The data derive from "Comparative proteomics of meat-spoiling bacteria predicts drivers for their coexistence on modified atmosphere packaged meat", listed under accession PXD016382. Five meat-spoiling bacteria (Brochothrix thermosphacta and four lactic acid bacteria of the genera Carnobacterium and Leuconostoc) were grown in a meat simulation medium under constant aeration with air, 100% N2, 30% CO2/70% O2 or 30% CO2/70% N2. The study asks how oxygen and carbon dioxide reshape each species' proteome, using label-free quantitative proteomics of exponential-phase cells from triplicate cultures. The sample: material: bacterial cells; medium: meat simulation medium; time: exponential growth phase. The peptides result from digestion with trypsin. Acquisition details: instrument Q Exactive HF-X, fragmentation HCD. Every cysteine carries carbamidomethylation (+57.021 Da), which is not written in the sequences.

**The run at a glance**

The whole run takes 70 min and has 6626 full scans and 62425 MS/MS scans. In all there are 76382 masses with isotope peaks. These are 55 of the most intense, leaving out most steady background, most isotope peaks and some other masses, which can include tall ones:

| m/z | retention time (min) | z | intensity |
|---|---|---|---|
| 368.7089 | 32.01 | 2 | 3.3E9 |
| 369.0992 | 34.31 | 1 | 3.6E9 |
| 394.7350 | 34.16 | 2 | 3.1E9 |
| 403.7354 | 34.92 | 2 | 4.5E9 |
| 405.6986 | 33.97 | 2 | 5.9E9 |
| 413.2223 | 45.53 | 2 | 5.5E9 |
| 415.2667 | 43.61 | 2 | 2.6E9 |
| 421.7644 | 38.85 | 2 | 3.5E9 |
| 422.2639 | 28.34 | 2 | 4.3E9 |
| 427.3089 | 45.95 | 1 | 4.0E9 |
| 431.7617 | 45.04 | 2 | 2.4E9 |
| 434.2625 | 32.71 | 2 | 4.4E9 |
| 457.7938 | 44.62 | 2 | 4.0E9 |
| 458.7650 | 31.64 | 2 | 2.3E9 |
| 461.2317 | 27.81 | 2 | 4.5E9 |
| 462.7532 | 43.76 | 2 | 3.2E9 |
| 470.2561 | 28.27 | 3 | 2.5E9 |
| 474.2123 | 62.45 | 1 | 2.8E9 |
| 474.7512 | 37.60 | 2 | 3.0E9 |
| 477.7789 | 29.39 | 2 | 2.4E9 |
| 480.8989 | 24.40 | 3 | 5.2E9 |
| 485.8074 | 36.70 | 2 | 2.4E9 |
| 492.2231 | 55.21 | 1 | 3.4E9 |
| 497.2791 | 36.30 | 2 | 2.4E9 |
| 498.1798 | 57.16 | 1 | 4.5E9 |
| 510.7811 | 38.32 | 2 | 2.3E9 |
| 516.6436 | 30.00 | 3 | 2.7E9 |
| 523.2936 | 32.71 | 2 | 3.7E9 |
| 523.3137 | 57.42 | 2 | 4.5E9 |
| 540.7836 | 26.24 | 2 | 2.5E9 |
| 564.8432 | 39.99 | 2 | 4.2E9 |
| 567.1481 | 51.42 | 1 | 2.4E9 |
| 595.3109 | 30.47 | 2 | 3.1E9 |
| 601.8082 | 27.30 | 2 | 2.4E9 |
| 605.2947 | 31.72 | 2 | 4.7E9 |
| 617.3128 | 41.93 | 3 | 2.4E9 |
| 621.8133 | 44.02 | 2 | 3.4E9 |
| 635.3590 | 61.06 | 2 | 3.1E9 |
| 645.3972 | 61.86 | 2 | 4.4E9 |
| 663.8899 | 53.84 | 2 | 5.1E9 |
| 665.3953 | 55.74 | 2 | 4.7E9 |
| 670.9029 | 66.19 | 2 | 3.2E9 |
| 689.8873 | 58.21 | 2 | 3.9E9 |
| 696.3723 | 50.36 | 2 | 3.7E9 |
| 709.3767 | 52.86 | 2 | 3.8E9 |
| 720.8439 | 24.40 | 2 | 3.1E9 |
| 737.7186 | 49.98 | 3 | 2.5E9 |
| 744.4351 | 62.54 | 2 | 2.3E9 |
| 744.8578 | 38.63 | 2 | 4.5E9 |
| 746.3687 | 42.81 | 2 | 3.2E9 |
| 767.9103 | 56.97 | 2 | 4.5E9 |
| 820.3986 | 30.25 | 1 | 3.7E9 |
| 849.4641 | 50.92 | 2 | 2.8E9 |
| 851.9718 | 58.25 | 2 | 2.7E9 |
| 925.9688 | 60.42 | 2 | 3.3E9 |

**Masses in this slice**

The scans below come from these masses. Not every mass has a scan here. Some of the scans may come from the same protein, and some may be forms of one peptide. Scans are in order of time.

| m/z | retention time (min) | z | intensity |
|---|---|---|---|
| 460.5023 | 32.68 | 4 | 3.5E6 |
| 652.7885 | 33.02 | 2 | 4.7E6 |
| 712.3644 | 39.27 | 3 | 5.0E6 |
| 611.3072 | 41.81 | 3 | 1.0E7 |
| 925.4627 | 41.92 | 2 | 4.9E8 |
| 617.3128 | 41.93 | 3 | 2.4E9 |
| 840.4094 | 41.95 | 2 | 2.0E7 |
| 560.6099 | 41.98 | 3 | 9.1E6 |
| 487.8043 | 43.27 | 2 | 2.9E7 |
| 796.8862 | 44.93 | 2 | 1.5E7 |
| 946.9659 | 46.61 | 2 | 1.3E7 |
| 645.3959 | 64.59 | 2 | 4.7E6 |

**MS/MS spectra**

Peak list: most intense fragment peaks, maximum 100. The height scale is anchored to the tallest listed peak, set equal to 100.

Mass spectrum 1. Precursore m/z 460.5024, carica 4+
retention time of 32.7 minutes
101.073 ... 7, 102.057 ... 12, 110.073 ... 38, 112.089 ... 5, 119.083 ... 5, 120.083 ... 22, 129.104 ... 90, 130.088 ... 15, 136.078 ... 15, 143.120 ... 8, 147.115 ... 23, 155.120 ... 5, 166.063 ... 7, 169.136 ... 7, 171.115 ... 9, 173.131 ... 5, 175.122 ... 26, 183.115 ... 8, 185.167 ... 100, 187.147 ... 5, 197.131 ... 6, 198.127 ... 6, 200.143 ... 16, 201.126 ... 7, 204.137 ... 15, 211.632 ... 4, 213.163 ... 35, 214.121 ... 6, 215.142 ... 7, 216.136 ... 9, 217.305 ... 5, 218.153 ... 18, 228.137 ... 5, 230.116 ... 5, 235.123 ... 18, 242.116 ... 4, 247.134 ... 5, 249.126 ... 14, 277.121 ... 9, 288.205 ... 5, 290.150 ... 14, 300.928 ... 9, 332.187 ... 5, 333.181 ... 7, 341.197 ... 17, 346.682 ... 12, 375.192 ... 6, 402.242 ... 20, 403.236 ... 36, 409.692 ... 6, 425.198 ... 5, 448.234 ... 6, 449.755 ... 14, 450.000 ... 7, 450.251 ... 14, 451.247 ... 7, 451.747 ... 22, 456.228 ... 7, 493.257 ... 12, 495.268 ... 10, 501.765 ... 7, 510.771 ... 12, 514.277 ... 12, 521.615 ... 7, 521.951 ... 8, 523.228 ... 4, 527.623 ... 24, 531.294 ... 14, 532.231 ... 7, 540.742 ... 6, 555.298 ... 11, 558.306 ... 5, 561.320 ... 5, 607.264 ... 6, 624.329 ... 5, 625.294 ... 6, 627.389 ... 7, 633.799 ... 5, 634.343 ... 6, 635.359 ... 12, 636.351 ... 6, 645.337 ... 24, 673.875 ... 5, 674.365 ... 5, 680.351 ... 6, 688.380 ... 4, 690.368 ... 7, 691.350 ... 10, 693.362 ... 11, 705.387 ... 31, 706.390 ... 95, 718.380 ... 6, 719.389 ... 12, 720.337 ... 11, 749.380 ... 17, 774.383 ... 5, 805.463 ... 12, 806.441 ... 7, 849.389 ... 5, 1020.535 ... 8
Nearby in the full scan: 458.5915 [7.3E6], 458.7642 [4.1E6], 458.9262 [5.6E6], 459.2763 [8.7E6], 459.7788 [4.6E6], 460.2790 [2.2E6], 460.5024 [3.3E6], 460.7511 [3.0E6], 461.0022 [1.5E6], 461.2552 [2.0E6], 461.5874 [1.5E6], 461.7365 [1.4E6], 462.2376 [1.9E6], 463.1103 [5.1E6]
Fragment annotation:
- y1, 147.12
- y2, 204.14
- y3, 341.20
- y4, 456.23
- y5, 555.30
- y6^2, 346.68
- y7, 749.38
- y7^2, 375.19
- y10, 1020.54
- y10^2, 510.77
- y12^2, 624.33
- y13^2, 673.88
- y14^3, 495.27
- y15^3, 527.62
- b4, 493.26
- b4^2, 247.13
- y1-18, 129.10
- y1-17, 130.09
- y10-18^2, 501.77
- y11-18^2, 558.31
- b2-17, 242.12
- b12-17^2, 634.34
- internal-PHVN, 448.23
- internal-PHVNI, 561.32
- immonium H, 110.07
Likeliest peptide: (carb)-SKPHVNIGTIGHVDHGK (0.65)

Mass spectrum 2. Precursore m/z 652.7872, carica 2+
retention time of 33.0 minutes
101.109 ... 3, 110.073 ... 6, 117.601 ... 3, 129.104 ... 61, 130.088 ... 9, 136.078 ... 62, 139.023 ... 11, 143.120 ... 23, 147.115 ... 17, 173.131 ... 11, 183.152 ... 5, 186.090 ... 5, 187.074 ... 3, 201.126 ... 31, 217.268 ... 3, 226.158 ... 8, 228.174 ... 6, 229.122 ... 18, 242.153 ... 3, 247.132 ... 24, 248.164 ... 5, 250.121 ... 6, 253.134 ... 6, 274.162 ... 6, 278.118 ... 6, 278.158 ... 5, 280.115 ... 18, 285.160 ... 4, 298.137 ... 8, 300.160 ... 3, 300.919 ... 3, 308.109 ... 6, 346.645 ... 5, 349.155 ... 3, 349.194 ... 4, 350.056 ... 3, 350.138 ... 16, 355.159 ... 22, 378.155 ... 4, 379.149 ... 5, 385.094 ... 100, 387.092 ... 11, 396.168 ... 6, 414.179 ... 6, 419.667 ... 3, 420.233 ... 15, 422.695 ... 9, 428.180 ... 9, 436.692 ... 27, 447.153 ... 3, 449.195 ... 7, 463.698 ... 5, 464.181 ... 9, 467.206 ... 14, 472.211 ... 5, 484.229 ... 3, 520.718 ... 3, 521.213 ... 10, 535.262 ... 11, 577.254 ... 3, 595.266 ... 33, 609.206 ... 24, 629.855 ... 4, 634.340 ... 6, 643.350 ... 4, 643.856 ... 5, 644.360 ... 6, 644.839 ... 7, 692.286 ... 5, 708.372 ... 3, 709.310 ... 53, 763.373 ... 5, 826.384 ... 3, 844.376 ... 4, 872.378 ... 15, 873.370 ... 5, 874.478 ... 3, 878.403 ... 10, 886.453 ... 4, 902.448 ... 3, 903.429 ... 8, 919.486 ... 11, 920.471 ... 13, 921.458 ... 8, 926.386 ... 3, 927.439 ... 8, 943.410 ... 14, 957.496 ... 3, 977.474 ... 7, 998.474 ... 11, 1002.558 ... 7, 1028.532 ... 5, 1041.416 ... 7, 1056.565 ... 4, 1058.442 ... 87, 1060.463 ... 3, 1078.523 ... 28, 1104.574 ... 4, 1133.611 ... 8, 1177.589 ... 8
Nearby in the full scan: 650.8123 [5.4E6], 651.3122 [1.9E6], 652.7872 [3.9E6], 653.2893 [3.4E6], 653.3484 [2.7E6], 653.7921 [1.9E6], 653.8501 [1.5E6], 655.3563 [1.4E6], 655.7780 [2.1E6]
Fragment annotation:
- y2, 247.13
- b5, 396.17
- b6, 467.21
- b7, 595.27
- b7^2, 298.14
- b8, 709.31
- b8^2, 355.16
- b9, 872.38
- b9^2, 436.69
- b10, 943.41
- b10^2, 472.21
- b11, 1058.44
- y2-18, 229.12
- b5-18, 378.16
- b6-18, 449.20
- b7-18, 577.25
- b8-17, 692.29
- b8-17^2, 346.65
- b9-17^2, 428.18
- b10-17, 926.39
- b10-17^2, 463.70
- b11-17, 1041.42
- b11-18^2, 520.72
- b11-17^2, 521.21
- a9, 844.38
- internal-ADI, 300.16
- internal-NYA, 349.16
- internal-YAD, 350.14
- internal-NYAD, 464.18
- immonium H, 110.07
- immonium Y, 136.08
Likeliest peptide: HGGGSAQNYADID (0.99)

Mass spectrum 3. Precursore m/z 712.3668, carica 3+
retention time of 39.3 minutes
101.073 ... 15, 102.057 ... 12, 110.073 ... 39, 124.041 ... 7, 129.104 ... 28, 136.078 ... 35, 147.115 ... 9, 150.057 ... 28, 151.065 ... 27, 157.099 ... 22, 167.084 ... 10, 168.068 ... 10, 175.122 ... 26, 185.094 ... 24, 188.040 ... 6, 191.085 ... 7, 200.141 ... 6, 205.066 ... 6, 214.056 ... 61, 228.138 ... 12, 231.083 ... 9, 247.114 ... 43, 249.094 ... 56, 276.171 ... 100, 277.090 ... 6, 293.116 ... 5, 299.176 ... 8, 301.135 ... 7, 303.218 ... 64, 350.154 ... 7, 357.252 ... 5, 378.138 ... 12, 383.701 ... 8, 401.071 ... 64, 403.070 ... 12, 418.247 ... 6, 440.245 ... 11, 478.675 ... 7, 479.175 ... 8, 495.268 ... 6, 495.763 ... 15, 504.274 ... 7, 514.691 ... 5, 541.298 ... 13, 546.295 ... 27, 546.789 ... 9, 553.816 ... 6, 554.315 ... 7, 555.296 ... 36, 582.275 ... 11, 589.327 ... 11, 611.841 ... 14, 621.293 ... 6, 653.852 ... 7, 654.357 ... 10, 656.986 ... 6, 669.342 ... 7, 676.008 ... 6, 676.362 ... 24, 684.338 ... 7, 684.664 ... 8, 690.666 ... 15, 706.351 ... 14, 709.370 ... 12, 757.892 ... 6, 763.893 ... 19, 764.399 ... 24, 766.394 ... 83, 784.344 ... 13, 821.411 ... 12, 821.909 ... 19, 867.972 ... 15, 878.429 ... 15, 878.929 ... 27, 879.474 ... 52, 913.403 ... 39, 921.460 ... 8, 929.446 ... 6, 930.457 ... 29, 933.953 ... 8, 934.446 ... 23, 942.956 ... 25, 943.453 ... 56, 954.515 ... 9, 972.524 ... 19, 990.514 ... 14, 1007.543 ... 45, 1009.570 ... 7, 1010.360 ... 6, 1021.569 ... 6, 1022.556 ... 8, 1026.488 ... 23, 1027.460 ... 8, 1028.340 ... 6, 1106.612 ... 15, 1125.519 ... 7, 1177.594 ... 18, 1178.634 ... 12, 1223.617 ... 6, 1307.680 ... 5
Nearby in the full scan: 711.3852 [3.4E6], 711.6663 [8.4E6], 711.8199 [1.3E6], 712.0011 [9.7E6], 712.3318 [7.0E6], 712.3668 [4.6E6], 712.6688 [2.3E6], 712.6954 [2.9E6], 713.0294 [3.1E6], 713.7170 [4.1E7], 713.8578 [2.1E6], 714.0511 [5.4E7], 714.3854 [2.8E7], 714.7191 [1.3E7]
Fragment annotation:
- y1, 175.12
- y2, 276.17
- y5, 621.29
- y7, 913.40
- y8, 1026.49
- y9^2, 582.28
- y17^3, 669.34
- b9, 972.52
- b10^2, 555.30
- b11^2, 611.84
- b12^2, 676.36
- b13^2, 757.89
- b16^2, 930.46
- b9-18, 954.52
- b10-18^2, 546.30
- a1, 102.06
- prec-18^3, 706.35
- immonium H, 110.07
- immonium Y, 136.08
Likeliest peptide: ERGITINTSHIEYETDTR (0.90)

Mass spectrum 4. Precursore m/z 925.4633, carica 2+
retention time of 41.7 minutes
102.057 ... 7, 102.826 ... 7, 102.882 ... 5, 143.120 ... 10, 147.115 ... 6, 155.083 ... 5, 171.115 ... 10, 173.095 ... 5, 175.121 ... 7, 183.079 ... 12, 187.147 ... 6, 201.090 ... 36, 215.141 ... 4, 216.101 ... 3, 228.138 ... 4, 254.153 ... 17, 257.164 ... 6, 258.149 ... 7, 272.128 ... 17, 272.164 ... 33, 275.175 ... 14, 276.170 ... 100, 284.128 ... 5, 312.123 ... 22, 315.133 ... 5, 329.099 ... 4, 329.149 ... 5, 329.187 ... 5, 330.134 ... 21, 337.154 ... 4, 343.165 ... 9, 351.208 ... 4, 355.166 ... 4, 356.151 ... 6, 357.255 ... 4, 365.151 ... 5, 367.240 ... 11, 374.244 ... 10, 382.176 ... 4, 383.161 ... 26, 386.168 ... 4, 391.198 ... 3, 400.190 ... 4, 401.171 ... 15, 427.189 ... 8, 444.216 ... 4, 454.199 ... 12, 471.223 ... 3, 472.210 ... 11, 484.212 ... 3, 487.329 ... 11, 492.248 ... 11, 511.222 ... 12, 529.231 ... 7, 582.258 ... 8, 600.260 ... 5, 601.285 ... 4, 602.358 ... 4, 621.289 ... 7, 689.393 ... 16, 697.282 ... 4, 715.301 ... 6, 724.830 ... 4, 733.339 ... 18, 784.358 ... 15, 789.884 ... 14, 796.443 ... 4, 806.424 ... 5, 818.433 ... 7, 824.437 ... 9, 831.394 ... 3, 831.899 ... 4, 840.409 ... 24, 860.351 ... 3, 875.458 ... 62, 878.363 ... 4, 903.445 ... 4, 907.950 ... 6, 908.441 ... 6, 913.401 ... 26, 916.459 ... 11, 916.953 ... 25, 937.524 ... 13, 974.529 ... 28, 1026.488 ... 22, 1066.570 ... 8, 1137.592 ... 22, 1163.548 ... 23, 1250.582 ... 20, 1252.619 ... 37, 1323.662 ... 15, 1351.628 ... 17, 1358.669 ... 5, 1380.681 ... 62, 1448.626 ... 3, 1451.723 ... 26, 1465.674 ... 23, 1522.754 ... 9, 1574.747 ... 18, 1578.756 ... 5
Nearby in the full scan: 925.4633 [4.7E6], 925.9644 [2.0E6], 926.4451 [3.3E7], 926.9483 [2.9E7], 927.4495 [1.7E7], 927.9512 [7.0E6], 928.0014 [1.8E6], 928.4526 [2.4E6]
Relative to scan 3, this peptide measures about 285.17 Da lighter. Shared peaks include that scan's y1, y2, y5, y7 and y8.
Fragment annotation:
- y1, 175.12
- y2, 276.17
- y3, 391.20
- y4, 492.25
- y5, 621.29
- y6, 784.36
- y7, 913.40
- y8, 1026.49
- y9, 1163.55
- y10, 1250.58
- y11, 1351.63
- y12, 1465.67
- y12^2, 733.34
- y13, 1578.76
- y13^2, 789.88
- y14^2, 840.41
- b2, 171.12
- b3, 272.16
- b8, 824.44
- b9, 937.52
- b10, 1066.57
- b12, 1358.67
- b14, 1574.75
- y12-17^2, 724.83
- y14-17^2, 831.90
- b3-18, 254.15
- b4-18, 367.24
- b8-18, 806.42
- a2, 143.12
- a8, 796.44
- prec-18^2, 916.46
- prec-17^2, 916.95
- internal-IT-28, 187.15
- internal-IT, 215.14
- internal-NT, 216.10
- internal-IN, 228.14
- internal-TIN, 329.19
- immonium E, 102.06
Likeliest peptide: GITINTSHIEYETDTR (0.99)
Another precursor seems to contribute: EAEAAGADYVGESDLVQK/2 at m/z 926.44, with y1 147.12, b2 201.09, y2 275.18, b3 330.13, y3 374.24, b4 401.17, b5 472.21, y4 487.33, b6 529.23, y5 602.36, y6 689.39, b8 715.30, y7 818.43, y8 875.46, b9 878.36, y9 974.53, y10 1137.59, y11 1252.62, y12 1323.66, y13 1380.68, y14 1451.72, y15 1522.75

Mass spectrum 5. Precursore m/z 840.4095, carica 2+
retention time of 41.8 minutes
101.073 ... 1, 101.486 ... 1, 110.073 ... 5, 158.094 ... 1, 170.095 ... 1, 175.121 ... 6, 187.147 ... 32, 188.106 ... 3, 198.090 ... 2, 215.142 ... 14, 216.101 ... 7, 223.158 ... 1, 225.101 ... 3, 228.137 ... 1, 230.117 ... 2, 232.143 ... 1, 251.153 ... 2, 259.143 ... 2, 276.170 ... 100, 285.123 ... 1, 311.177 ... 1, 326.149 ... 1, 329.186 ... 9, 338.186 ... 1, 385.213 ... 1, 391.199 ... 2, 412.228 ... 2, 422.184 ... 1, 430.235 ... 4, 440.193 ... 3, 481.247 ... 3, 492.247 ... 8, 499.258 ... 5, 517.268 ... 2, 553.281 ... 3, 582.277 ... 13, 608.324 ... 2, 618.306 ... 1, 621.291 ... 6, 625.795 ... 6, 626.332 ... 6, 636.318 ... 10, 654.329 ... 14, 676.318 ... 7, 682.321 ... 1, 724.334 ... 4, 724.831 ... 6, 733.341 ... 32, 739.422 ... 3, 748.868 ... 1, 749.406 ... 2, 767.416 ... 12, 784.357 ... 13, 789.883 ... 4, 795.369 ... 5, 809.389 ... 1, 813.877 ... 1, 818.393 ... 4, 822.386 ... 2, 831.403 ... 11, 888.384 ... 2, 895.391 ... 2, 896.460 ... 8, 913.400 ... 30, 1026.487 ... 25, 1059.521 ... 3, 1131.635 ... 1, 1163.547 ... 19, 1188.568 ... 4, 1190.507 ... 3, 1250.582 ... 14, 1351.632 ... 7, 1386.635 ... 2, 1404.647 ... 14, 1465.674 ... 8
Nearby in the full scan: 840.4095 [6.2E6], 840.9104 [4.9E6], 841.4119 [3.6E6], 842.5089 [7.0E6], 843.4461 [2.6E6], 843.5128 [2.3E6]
Relative to scan 4, this peptide measures about 170.11 Da lighter. The two peak together, so the shorter may have broken off the longer in the ion source. Shared peaks include that scan's y7, y8, y9, y10, y11, y12, y12^2 and y13^2. Shifted by that mass: scan 4's b8 to 654.33 (b6 here), b9 to 767.42 (b7 here), b10 to 896.46 (b8 here), b12 to 1188.57 (b10 here), b14 to 1404.65 (b12 here).
Fragment annotation:
- y1, 175.12
- y2, 276.17
- y3, 391.20
- y4, 492.25
- y5, 621.29
- y6, 784.36
- y7, 913.40
- y8, 1026.49
- y9, 1163.55
- y9^2, 582.28
- y10, 1250.58
- y10^2, 625.80
- y11, 1351.63
- y11^2, 676.32
- y12, 1465.67
- y12^2, 733.34
- y13^2, 789.88
- b2, 215.14
- b3, 329.19
- b4, 430.24
- b5, 517.27
- b6, 654.33
- b7, 767.42
- b8, 896.46
- b9, 1059.52
- b10, 1188.57
- b12, 1404.65
- y1-17, 158.09
- y2-17, 259.14
- y7-18, 895.39
- y12-18^2, 724.33
- y12-17^2, 724.83
- b3-18, 311.18
- b4-18, 412.23
- b5-18, 499.26
- b6-18, 636.32
- b7-18, 749.41
- b12-18, 1386.64
- a2, 187.15
- a6, 626.33
- a7, 739.42
- prec-18^2, 831.40
- internal-NT-28, 188.11
- internal-NT-18, 198.09
- internal-NT, 216.10
- internal-HI-28, 223.16
- internal-SH, 225.10
- internal-IN, 228.14
- internal-HI, 251.15
- internal-TSH, 326.15
- internal-SHI, 338.19
- internal-NTSH, 440.19
- immonium H, 110.07
Likeliest peptide: TINTSHIEYETDTR (0.99)

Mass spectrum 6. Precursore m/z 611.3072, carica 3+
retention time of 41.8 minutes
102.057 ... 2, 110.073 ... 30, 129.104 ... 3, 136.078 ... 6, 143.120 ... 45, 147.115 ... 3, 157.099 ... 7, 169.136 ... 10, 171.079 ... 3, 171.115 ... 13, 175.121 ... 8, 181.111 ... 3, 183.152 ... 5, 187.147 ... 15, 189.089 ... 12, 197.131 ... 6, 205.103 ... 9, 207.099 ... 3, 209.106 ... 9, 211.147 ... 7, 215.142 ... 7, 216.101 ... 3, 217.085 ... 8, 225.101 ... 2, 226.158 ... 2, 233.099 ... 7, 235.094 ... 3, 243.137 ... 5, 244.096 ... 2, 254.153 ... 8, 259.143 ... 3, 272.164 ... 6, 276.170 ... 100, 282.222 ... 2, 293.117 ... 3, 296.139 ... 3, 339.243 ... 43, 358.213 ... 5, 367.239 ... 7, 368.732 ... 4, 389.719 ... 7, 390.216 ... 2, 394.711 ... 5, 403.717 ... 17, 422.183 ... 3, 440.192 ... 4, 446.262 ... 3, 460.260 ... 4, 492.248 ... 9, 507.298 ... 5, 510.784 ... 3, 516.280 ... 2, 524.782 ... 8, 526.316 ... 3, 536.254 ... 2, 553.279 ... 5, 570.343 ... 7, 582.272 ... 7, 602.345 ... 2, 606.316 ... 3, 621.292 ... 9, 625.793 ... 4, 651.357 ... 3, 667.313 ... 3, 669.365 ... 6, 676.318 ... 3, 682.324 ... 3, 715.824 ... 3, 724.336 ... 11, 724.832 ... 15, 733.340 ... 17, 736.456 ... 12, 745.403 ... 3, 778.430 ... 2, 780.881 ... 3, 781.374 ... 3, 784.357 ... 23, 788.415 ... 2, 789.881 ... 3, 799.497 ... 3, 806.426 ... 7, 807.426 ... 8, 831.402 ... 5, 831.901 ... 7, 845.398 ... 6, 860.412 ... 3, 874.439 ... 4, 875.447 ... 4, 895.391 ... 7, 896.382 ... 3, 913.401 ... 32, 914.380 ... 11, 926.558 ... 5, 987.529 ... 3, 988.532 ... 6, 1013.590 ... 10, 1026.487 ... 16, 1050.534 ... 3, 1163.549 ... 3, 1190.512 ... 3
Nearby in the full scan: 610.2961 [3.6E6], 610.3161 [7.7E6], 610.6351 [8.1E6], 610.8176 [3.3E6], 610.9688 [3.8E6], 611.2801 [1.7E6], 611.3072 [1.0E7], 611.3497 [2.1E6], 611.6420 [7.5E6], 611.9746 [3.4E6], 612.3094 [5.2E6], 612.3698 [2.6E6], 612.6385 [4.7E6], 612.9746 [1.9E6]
Compared with scan 4, the neutral mass is about 18.01 Da lighter. The peaks in common include that scan's y1, y2, y4, y5, y6, y7, y8 and y9. Shifted by that mass, divided by the ion's charge: scan 4's b8 to 806.43, y12^2 to 724.34, y13^2 to 780.88, y14^2 to 831.40.
Fragment annotation:
- y1, 175.12
- y2, 276.17
- y4, 492.25
- y5, 621.29
- y6, 784.36
- y7, 913.40
- y8, 1026.49
- y9, 1163.55
- y9^2, 582.27
- y10^2, 625.79
- y11^2, 667.31
- y12^2, 724.34
- y13^2, 780.88
- y14^2, 831.40
- b2, 171.12
- b3, 272.16
- b7, 669.37
- b8, 806.43
- b8^2, 403.72
- b9^2, 460.26
- b10^2, 524.78
- b11^2, 606.32
- y2-17, 259.14
- y7-18, 895.39
- y7-17, 896.38
- y12-17^2, 715.82
- b3-18, 254.15
- b4-18, 367.24
- b7-18, 651.36
- b8-18, 788.42
- b8-18^2, 394.71
- a2, 143.12
- a8, 778.43
- internal-T(-h2o)S, 171.08
- internal-IT-28, 187.15
- internal-TD-28, 189.09
- internal-IT-18, 197.13
- internal-IT, 215.14
- internal-TD, 217.09
- internal-SH, 225.10
- internal-IE, 243.14
- internal-EY, 293.12
- internal-NT(-h2o)SH, 422.18
- immonium E, 102.06
- immonium H, 110.07
- immonium Y, 136.08
- y12^2 13C, 724.83
- y14^2 13C, 831.90
Likeliest peptide: GITINT(-h2o)SHIEYETDTR (0.70) or GIT(-h2o)INTSHIEYETDTR (0.05) or GITINTS(-h2o)HIEYETDTR (0.05)

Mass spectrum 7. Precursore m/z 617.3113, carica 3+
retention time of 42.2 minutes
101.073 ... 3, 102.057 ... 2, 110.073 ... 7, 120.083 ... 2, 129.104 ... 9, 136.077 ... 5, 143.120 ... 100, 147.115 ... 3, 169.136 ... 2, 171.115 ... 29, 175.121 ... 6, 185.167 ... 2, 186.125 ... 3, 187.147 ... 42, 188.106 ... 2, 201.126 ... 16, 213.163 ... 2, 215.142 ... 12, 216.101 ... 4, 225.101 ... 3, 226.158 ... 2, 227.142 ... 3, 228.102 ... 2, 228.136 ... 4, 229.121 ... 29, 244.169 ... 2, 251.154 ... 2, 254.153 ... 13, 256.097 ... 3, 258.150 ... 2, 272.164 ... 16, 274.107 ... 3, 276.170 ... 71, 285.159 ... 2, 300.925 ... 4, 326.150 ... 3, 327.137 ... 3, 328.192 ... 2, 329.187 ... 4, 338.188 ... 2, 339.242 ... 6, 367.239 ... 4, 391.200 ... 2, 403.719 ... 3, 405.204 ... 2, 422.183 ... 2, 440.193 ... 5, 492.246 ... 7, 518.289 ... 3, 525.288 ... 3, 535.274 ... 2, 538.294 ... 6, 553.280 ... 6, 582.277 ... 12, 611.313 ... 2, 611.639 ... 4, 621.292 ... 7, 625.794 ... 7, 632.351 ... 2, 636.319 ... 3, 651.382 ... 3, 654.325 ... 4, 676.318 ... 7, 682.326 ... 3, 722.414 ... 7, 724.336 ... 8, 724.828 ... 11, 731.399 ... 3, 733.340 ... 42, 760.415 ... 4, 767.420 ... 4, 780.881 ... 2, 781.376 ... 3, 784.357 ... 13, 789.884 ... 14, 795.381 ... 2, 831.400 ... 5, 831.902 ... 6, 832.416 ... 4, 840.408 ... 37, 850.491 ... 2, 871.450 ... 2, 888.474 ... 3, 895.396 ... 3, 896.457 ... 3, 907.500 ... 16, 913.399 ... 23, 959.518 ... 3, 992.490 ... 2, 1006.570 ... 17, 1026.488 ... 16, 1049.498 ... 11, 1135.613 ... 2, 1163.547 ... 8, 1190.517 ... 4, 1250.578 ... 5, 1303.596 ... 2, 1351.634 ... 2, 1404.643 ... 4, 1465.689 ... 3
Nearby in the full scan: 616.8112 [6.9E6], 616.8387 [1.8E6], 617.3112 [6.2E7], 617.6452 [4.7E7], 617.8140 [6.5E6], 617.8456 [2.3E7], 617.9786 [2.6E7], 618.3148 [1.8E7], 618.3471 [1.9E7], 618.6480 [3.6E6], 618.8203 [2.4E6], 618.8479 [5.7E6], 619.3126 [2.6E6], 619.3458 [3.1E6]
The same neutral mass as scan 4, at another charge. The peaks in common include that scan's y7, y8, y9, y10, y11, y12^2, y13^2 and y14^2.
Fragment annotation:
- y1, 175.12
- y2, 276.17
- y3, 391.20
- y4, 492.25
- y5, 621.29
- y6, 784.36
- y7, 913.40
- y8, 1026.49
- y9, 1163.55
- y9^2, 582.28
- y10, 1250.58
- y10^2, 625.79
- y11, 1351.63
- y11^2, 676.32
- y12^2, 733.34
- y13^2, 789.88
- y14^2, 840.41
- b2, 171.12
- b3, 272.16
- y7-18, 895.40
- y12-18^2, 724.34
- y12-17^2, 724.83
- y13-18^2, 780.88
- y13-17^2, 781.38
- y14-18^2, 831.40
- y14-17^2, 831.90
- b3-18, 254.15
- b4-18, 367.24
- b8-18^2, 403.72
- a2, 143.12
- a3, 244.17
- prec-18^3, 611.31
- prec-17^3, 611.64
- internal-IT-28, 187.15
- internal-NT-28, 188.11
- internal-IT, 215.14
- internal-NT, 216.10
- internal-SH, 225.10
- internal-IN, 228.14
- internal-HI, 251.15
- internal-TSH, 326.15
- internal-TIN, 329.19
- internal-SHI, 338.19
- internal-NTSH, 440.19
- immonium E, 102.06
- immonium H, 110.07
- immonium Y, 136.08
Likeliest peptide: GITINTSHIEYETDTR (0.99)
Another precursor seems to contribute: VEVGQAIYVEK/2 at m/z 617.85, with y1 147.12, b2 229.12, b3 328.19, y4 538.29, y5 651.38, y6 722.41, y8 907.50, y9 1006.57, y10 1135.61

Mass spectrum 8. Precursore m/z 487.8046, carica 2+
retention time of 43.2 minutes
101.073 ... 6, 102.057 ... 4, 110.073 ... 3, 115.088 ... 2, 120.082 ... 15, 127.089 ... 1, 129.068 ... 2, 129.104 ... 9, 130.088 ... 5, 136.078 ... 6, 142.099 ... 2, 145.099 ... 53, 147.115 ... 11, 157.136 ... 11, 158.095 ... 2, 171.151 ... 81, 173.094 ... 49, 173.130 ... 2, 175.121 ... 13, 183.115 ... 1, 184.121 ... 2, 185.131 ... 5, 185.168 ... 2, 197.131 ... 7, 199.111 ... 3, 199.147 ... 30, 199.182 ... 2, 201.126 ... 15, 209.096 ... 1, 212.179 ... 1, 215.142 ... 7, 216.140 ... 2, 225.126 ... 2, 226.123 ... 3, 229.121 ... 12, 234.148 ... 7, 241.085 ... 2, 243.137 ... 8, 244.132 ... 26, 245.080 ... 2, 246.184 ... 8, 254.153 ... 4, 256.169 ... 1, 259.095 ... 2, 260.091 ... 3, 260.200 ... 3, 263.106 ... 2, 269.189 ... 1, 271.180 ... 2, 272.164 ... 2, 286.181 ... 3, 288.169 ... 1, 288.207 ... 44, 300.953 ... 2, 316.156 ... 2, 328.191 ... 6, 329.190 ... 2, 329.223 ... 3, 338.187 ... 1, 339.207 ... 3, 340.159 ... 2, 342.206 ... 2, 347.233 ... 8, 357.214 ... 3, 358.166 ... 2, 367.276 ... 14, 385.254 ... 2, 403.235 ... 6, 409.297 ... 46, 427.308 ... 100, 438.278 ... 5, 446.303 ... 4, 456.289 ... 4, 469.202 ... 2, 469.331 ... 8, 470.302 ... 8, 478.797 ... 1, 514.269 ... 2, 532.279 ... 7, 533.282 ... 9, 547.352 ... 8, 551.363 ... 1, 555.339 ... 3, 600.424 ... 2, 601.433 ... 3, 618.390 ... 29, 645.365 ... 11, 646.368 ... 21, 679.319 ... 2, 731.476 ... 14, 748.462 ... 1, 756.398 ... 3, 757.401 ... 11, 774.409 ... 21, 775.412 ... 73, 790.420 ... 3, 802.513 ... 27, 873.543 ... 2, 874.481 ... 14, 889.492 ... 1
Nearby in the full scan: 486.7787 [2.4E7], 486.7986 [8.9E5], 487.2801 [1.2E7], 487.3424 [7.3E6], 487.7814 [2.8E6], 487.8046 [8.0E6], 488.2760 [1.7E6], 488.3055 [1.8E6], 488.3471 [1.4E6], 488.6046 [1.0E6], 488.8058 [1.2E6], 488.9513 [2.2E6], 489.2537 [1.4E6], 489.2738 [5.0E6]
Fragment annotation:
- y1, 147.12
- y2, 234.15
- y3, 347.23
- y4, 446.30
- y5, 547.35
- y6, 618.39
- y7, 731.48
- y8, 802.51
- b2, 173.09
- b3, 244.13
- b4, 357.21
- y1-18, 129.10
- y1-17, 130.09
- y3-18, 329.22
- b3-18, 226.12
- b4-18, 339.21
- a2, 145.10
- a3, 216.14
- prec-18^2, 478.80
- internal-ATV-18, 254.15
- internal-AAI, 256.17
- internal-ATV, 272.16
- internal-IAT, 286.18
Likeliest peptide: TAAIATVLSK (0.99)

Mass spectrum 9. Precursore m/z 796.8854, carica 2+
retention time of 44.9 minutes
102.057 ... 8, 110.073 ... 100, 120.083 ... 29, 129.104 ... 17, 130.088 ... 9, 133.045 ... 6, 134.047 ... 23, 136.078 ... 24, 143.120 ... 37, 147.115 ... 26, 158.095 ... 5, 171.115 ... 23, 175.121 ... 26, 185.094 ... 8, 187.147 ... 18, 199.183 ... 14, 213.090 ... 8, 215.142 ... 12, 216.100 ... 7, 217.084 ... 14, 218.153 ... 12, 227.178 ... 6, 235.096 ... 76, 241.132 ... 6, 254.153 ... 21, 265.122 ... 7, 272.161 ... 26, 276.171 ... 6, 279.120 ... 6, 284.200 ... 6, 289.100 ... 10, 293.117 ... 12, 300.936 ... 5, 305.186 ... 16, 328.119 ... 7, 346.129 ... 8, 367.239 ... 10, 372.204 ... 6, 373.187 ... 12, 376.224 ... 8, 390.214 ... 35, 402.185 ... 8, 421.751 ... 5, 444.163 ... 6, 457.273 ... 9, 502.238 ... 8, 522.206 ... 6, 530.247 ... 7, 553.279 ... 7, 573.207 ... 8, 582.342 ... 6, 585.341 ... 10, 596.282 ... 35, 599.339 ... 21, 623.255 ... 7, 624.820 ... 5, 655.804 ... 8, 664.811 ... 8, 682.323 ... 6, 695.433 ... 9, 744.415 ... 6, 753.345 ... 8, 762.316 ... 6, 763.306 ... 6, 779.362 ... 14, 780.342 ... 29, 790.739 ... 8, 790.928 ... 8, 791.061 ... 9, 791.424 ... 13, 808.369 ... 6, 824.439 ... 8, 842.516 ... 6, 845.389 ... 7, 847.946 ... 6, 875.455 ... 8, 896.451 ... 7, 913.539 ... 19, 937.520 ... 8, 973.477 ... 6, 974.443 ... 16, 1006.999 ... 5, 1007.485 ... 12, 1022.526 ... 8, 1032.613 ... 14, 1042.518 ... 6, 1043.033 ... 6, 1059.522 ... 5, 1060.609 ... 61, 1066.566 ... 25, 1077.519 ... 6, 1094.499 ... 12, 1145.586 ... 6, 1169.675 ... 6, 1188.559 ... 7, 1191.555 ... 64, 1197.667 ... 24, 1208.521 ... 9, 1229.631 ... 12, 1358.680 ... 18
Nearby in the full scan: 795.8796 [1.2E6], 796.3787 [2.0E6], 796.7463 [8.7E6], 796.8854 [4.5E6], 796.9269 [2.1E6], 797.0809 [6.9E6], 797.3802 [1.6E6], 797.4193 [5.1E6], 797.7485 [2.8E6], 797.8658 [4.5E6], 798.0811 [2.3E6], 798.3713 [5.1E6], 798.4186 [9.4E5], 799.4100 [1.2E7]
Against scan 4, the neutral mass is about 257.16 Da lighter. Shared peaks include scan 4's b2, b3, b8, b9, b10 and b12. Moved by the same mass: scan 4's y3 to 134.05 (y1 here), y4 to 235.10 (y2 here), y12 to 1208.52 (y10 here).
Fragment annotation:
- y1, 134.05
- y2, 235.10
- y10, 1208.52
- b2, 171.12
- b3, 272.16
- b8, 824.44
- b9, 937.52
- b10, 1066.57
- b11, 1229.63
- b12, 1358.68
- y2-18, 217.08
- y3-18, 346.13
- b3-18, 254.15
- b4-18, 367.24
- a2, 143.12
- immonium E, 102.06
- immonium H, 110.07
- immonium Y, 136.08
Likeliest peptide: GITINTSHIEYETD (0.99)

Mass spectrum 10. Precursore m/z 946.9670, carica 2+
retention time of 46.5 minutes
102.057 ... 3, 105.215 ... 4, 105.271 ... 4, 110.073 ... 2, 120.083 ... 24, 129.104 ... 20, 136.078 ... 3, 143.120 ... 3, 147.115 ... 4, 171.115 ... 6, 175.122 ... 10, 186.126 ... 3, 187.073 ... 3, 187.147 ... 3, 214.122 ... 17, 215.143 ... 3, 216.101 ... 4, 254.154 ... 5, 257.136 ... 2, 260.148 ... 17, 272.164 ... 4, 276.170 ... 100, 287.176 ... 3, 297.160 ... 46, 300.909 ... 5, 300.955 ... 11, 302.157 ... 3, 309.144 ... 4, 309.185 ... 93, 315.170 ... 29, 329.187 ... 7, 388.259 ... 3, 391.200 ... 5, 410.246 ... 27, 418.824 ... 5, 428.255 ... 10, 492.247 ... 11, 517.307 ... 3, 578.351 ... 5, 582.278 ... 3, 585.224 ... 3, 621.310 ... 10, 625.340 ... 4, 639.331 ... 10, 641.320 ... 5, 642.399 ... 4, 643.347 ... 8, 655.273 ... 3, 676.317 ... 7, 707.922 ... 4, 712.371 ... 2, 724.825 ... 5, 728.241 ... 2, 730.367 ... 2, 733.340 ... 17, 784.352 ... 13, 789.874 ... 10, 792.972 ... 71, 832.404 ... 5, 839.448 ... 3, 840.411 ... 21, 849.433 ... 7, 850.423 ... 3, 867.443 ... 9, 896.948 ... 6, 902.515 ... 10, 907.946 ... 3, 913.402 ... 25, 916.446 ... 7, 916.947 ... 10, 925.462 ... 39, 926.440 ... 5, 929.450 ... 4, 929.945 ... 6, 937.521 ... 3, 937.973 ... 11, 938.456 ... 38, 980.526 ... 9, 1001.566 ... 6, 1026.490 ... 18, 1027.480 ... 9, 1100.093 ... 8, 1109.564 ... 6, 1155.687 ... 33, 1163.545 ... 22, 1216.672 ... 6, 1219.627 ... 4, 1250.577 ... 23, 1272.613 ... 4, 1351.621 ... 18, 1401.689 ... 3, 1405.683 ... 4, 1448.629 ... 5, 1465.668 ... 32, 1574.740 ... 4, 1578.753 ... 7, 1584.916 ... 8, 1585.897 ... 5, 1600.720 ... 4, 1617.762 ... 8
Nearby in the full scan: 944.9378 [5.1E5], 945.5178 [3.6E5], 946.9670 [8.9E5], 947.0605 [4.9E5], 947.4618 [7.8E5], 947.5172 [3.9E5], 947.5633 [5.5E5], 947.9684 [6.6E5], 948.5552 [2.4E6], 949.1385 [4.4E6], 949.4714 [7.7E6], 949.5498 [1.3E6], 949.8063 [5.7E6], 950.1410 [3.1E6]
Relative to scan 7, this peptide measures about 43.01 Da heavier. Recurring here: scan 7's y9, y9^2, y10, y11, y11^2, y12^2, y13^2 and y14^2. Shifted by that mass: that scan's b2 to 214.12, b3 to 315.17.
Fragment annotation:
- y1, 175.12
- y2, 276.17
- y3, 391.20
- y4, 492.25
- y6, 784.35
- y7, 913.40
- y8, 1026.49
- y9, 1163.55
- y9^2, 582.28
- y10, 1250.58
- y11, 1351.62
- y11^2, 676.32
- y12, 1465.67
- y12^2, 733.34
- y13, 1578.75
- y13^2, 789.87
- y14^2, 840.41
- y15^2, 896.95
- b2, 214.12
- b3, 315.17
- b4, 428.26
- b6, 643.35
- b8, 867.44
- b9, 980.53
- b10, 1109.56
- b12, 1401.69
- b14, 1617.76
- y12-17, 1448.63
- y12-17^2, 724.83
- b3-18, 297.16
- b4-18, 410.25
- b6-18, 625.34
- b7-18, 712.37
- b8-18, 849.43
- b8-17, 850.42
- b14-17, 1600.72
- a2, 186.13
- a3, 287.18
- a8, 839.45
- prec-18^2, 937.97
- prec-17^2, 938.46
- internal-IT-28, 187.15
- internal-IT, 215.14
- internal-NT, 216.10
- internal-TIN, 329.19
- immonium E, 102.06
- immonium H, 110.07
- immonium Y, 136.08
Likeliest peptide: (carb)-GITINTSHIEYETDTR (0.75)

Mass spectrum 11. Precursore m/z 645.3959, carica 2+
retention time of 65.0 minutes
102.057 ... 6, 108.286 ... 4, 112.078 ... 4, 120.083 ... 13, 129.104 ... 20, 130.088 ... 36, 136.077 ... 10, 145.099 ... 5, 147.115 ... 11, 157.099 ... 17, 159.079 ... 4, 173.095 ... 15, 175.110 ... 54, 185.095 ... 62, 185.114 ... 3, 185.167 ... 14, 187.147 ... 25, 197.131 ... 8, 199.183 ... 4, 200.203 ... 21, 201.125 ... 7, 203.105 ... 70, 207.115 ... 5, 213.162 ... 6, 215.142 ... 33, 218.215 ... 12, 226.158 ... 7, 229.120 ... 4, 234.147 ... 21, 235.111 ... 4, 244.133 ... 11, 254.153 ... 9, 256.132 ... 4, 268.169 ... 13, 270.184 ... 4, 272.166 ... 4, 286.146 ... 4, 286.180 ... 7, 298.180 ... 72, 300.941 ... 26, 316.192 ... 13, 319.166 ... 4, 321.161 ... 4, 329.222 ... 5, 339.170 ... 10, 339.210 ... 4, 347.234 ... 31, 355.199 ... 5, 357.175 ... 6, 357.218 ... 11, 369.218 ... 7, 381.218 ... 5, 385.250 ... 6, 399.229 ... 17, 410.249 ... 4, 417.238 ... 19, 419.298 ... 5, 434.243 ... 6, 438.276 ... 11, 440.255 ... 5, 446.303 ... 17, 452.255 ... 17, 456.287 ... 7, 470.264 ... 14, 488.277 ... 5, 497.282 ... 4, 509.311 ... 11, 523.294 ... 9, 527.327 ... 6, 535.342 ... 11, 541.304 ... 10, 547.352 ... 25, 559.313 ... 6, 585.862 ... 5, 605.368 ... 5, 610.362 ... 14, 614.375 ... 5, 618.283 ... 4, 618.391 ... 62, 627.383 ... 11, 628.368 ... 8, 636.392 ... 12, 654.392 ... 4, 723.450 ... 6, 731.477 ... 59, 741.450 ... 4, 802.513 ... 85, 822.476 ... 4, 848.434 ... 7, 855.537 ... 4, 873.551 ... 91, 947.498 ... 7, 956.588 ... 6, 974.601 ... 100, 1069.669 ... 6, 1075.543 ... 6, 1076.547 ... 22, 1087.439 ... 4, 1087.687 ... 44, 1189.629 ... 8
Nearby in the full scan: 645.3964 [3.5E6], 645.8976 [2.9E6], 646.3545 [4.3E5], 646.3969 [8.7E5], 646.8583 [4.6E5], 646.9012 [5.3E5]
Compared with scan 8, this peptide measures about 315.18 Da heavier. Recurring here: scan 8's y1, y2, y3, y4, y5, y6, y7 and y8. Moved by the same mass: that scan's b2 to 488.28 (b5 here), b3 to 559.31 (b6 here).
Fragment annotation:
- y1, 147.12
- y2, 234.15
- y3, 347.23
- y4, 446.30
- y5, 547.35
- y6, 618.39
- y7, 731.48
- y8, 802.51
- y9, 873.55
- y10, 974.60
- y11, 1087.69
- b2, 203.11
- b3, 316.19
- b4, 417.24
- b5, 488.28
- b6, 559.31
- y1-18, 129.10
- y1-17, 130.09
- y3-18, 329.22
- y9-18, 855.54
- y10-18, 956.59
- y11-18, 1069.67
- y11-18^2, 535.34
- y12-18^2, 585.86
- b2-18, 185.10
- b3-18, 298.18
- b4-18, 399.23
- b5-18, 470.26
- b6-18, 541.30
- b7-18, 654.39
- a2, 175.11
- prec-18^2, 636.39
- internal-TA-28, 145.10
- internal-TA, 173.10
- internal-VL-28, 185.17
- internal-TL-28, 187.15
- internal-TL-18, 197.13
- internal-TV, 201.13
- internal-VL, 213.16
- internal-TL, 215.14
- internal-TAA, 244.13
- internal-ATV-18, 254.15
- internal-LTA-18, 268.17
- internal-ATV, 272.17
- internal-LTA, 286.18
- internal-LTAA, 357.22
- internal-IATV, 385.25
Likeliest peptide: TTLTAAIATVLSK (0.99)

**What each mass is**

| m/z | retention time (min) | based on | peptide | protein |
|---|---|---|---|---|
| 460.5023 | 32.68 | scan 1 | (carb)-SKPHVNIGTIGHVDHGK (uncertain) | tuf, if the peptide is right |
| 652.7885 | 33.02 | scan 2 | HGGGSAQNYADID | tuf |
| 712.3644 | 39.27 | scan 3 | ERGITINTSHIEYETDTR | tuf |
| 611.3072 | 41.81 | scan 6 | GITINT(-h2o)SHIEYETDTR (site uncertain) | tuf |
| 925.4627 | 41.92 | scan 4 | GITINTSHIEYETDTR | tuf |
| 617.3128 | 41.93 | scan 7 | GITINTSHIEYETDTR | tuf |
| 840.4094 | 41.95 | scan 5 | TINTSHIEYETDTR | tuf |
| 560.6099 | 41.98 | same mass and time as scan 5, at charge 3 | TINTSHIEYETDTR | tuf |
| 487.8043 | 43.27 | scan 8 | TAAIATVLSK | tuf |
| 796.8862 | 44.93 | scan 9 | GITINTSHIEYETD | tuf |
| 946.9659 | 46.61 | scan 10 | (carb)-GITINTSHIEYETDTR (uncertain) | tuf, if the peptide is right |
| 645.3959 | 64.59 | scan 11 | TTLTAAIATVLSK | tuf |

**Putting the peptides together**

- Scans 2, 3, 4, 5, 6, 7, 8, 9 and 11: 7 peptides of Elongation factor Tu (tuf, A0AAW9K5J9). These scans cover residues 26-51 and 58-75 of its 298 residues. Scans 1 and 10 may belong here too.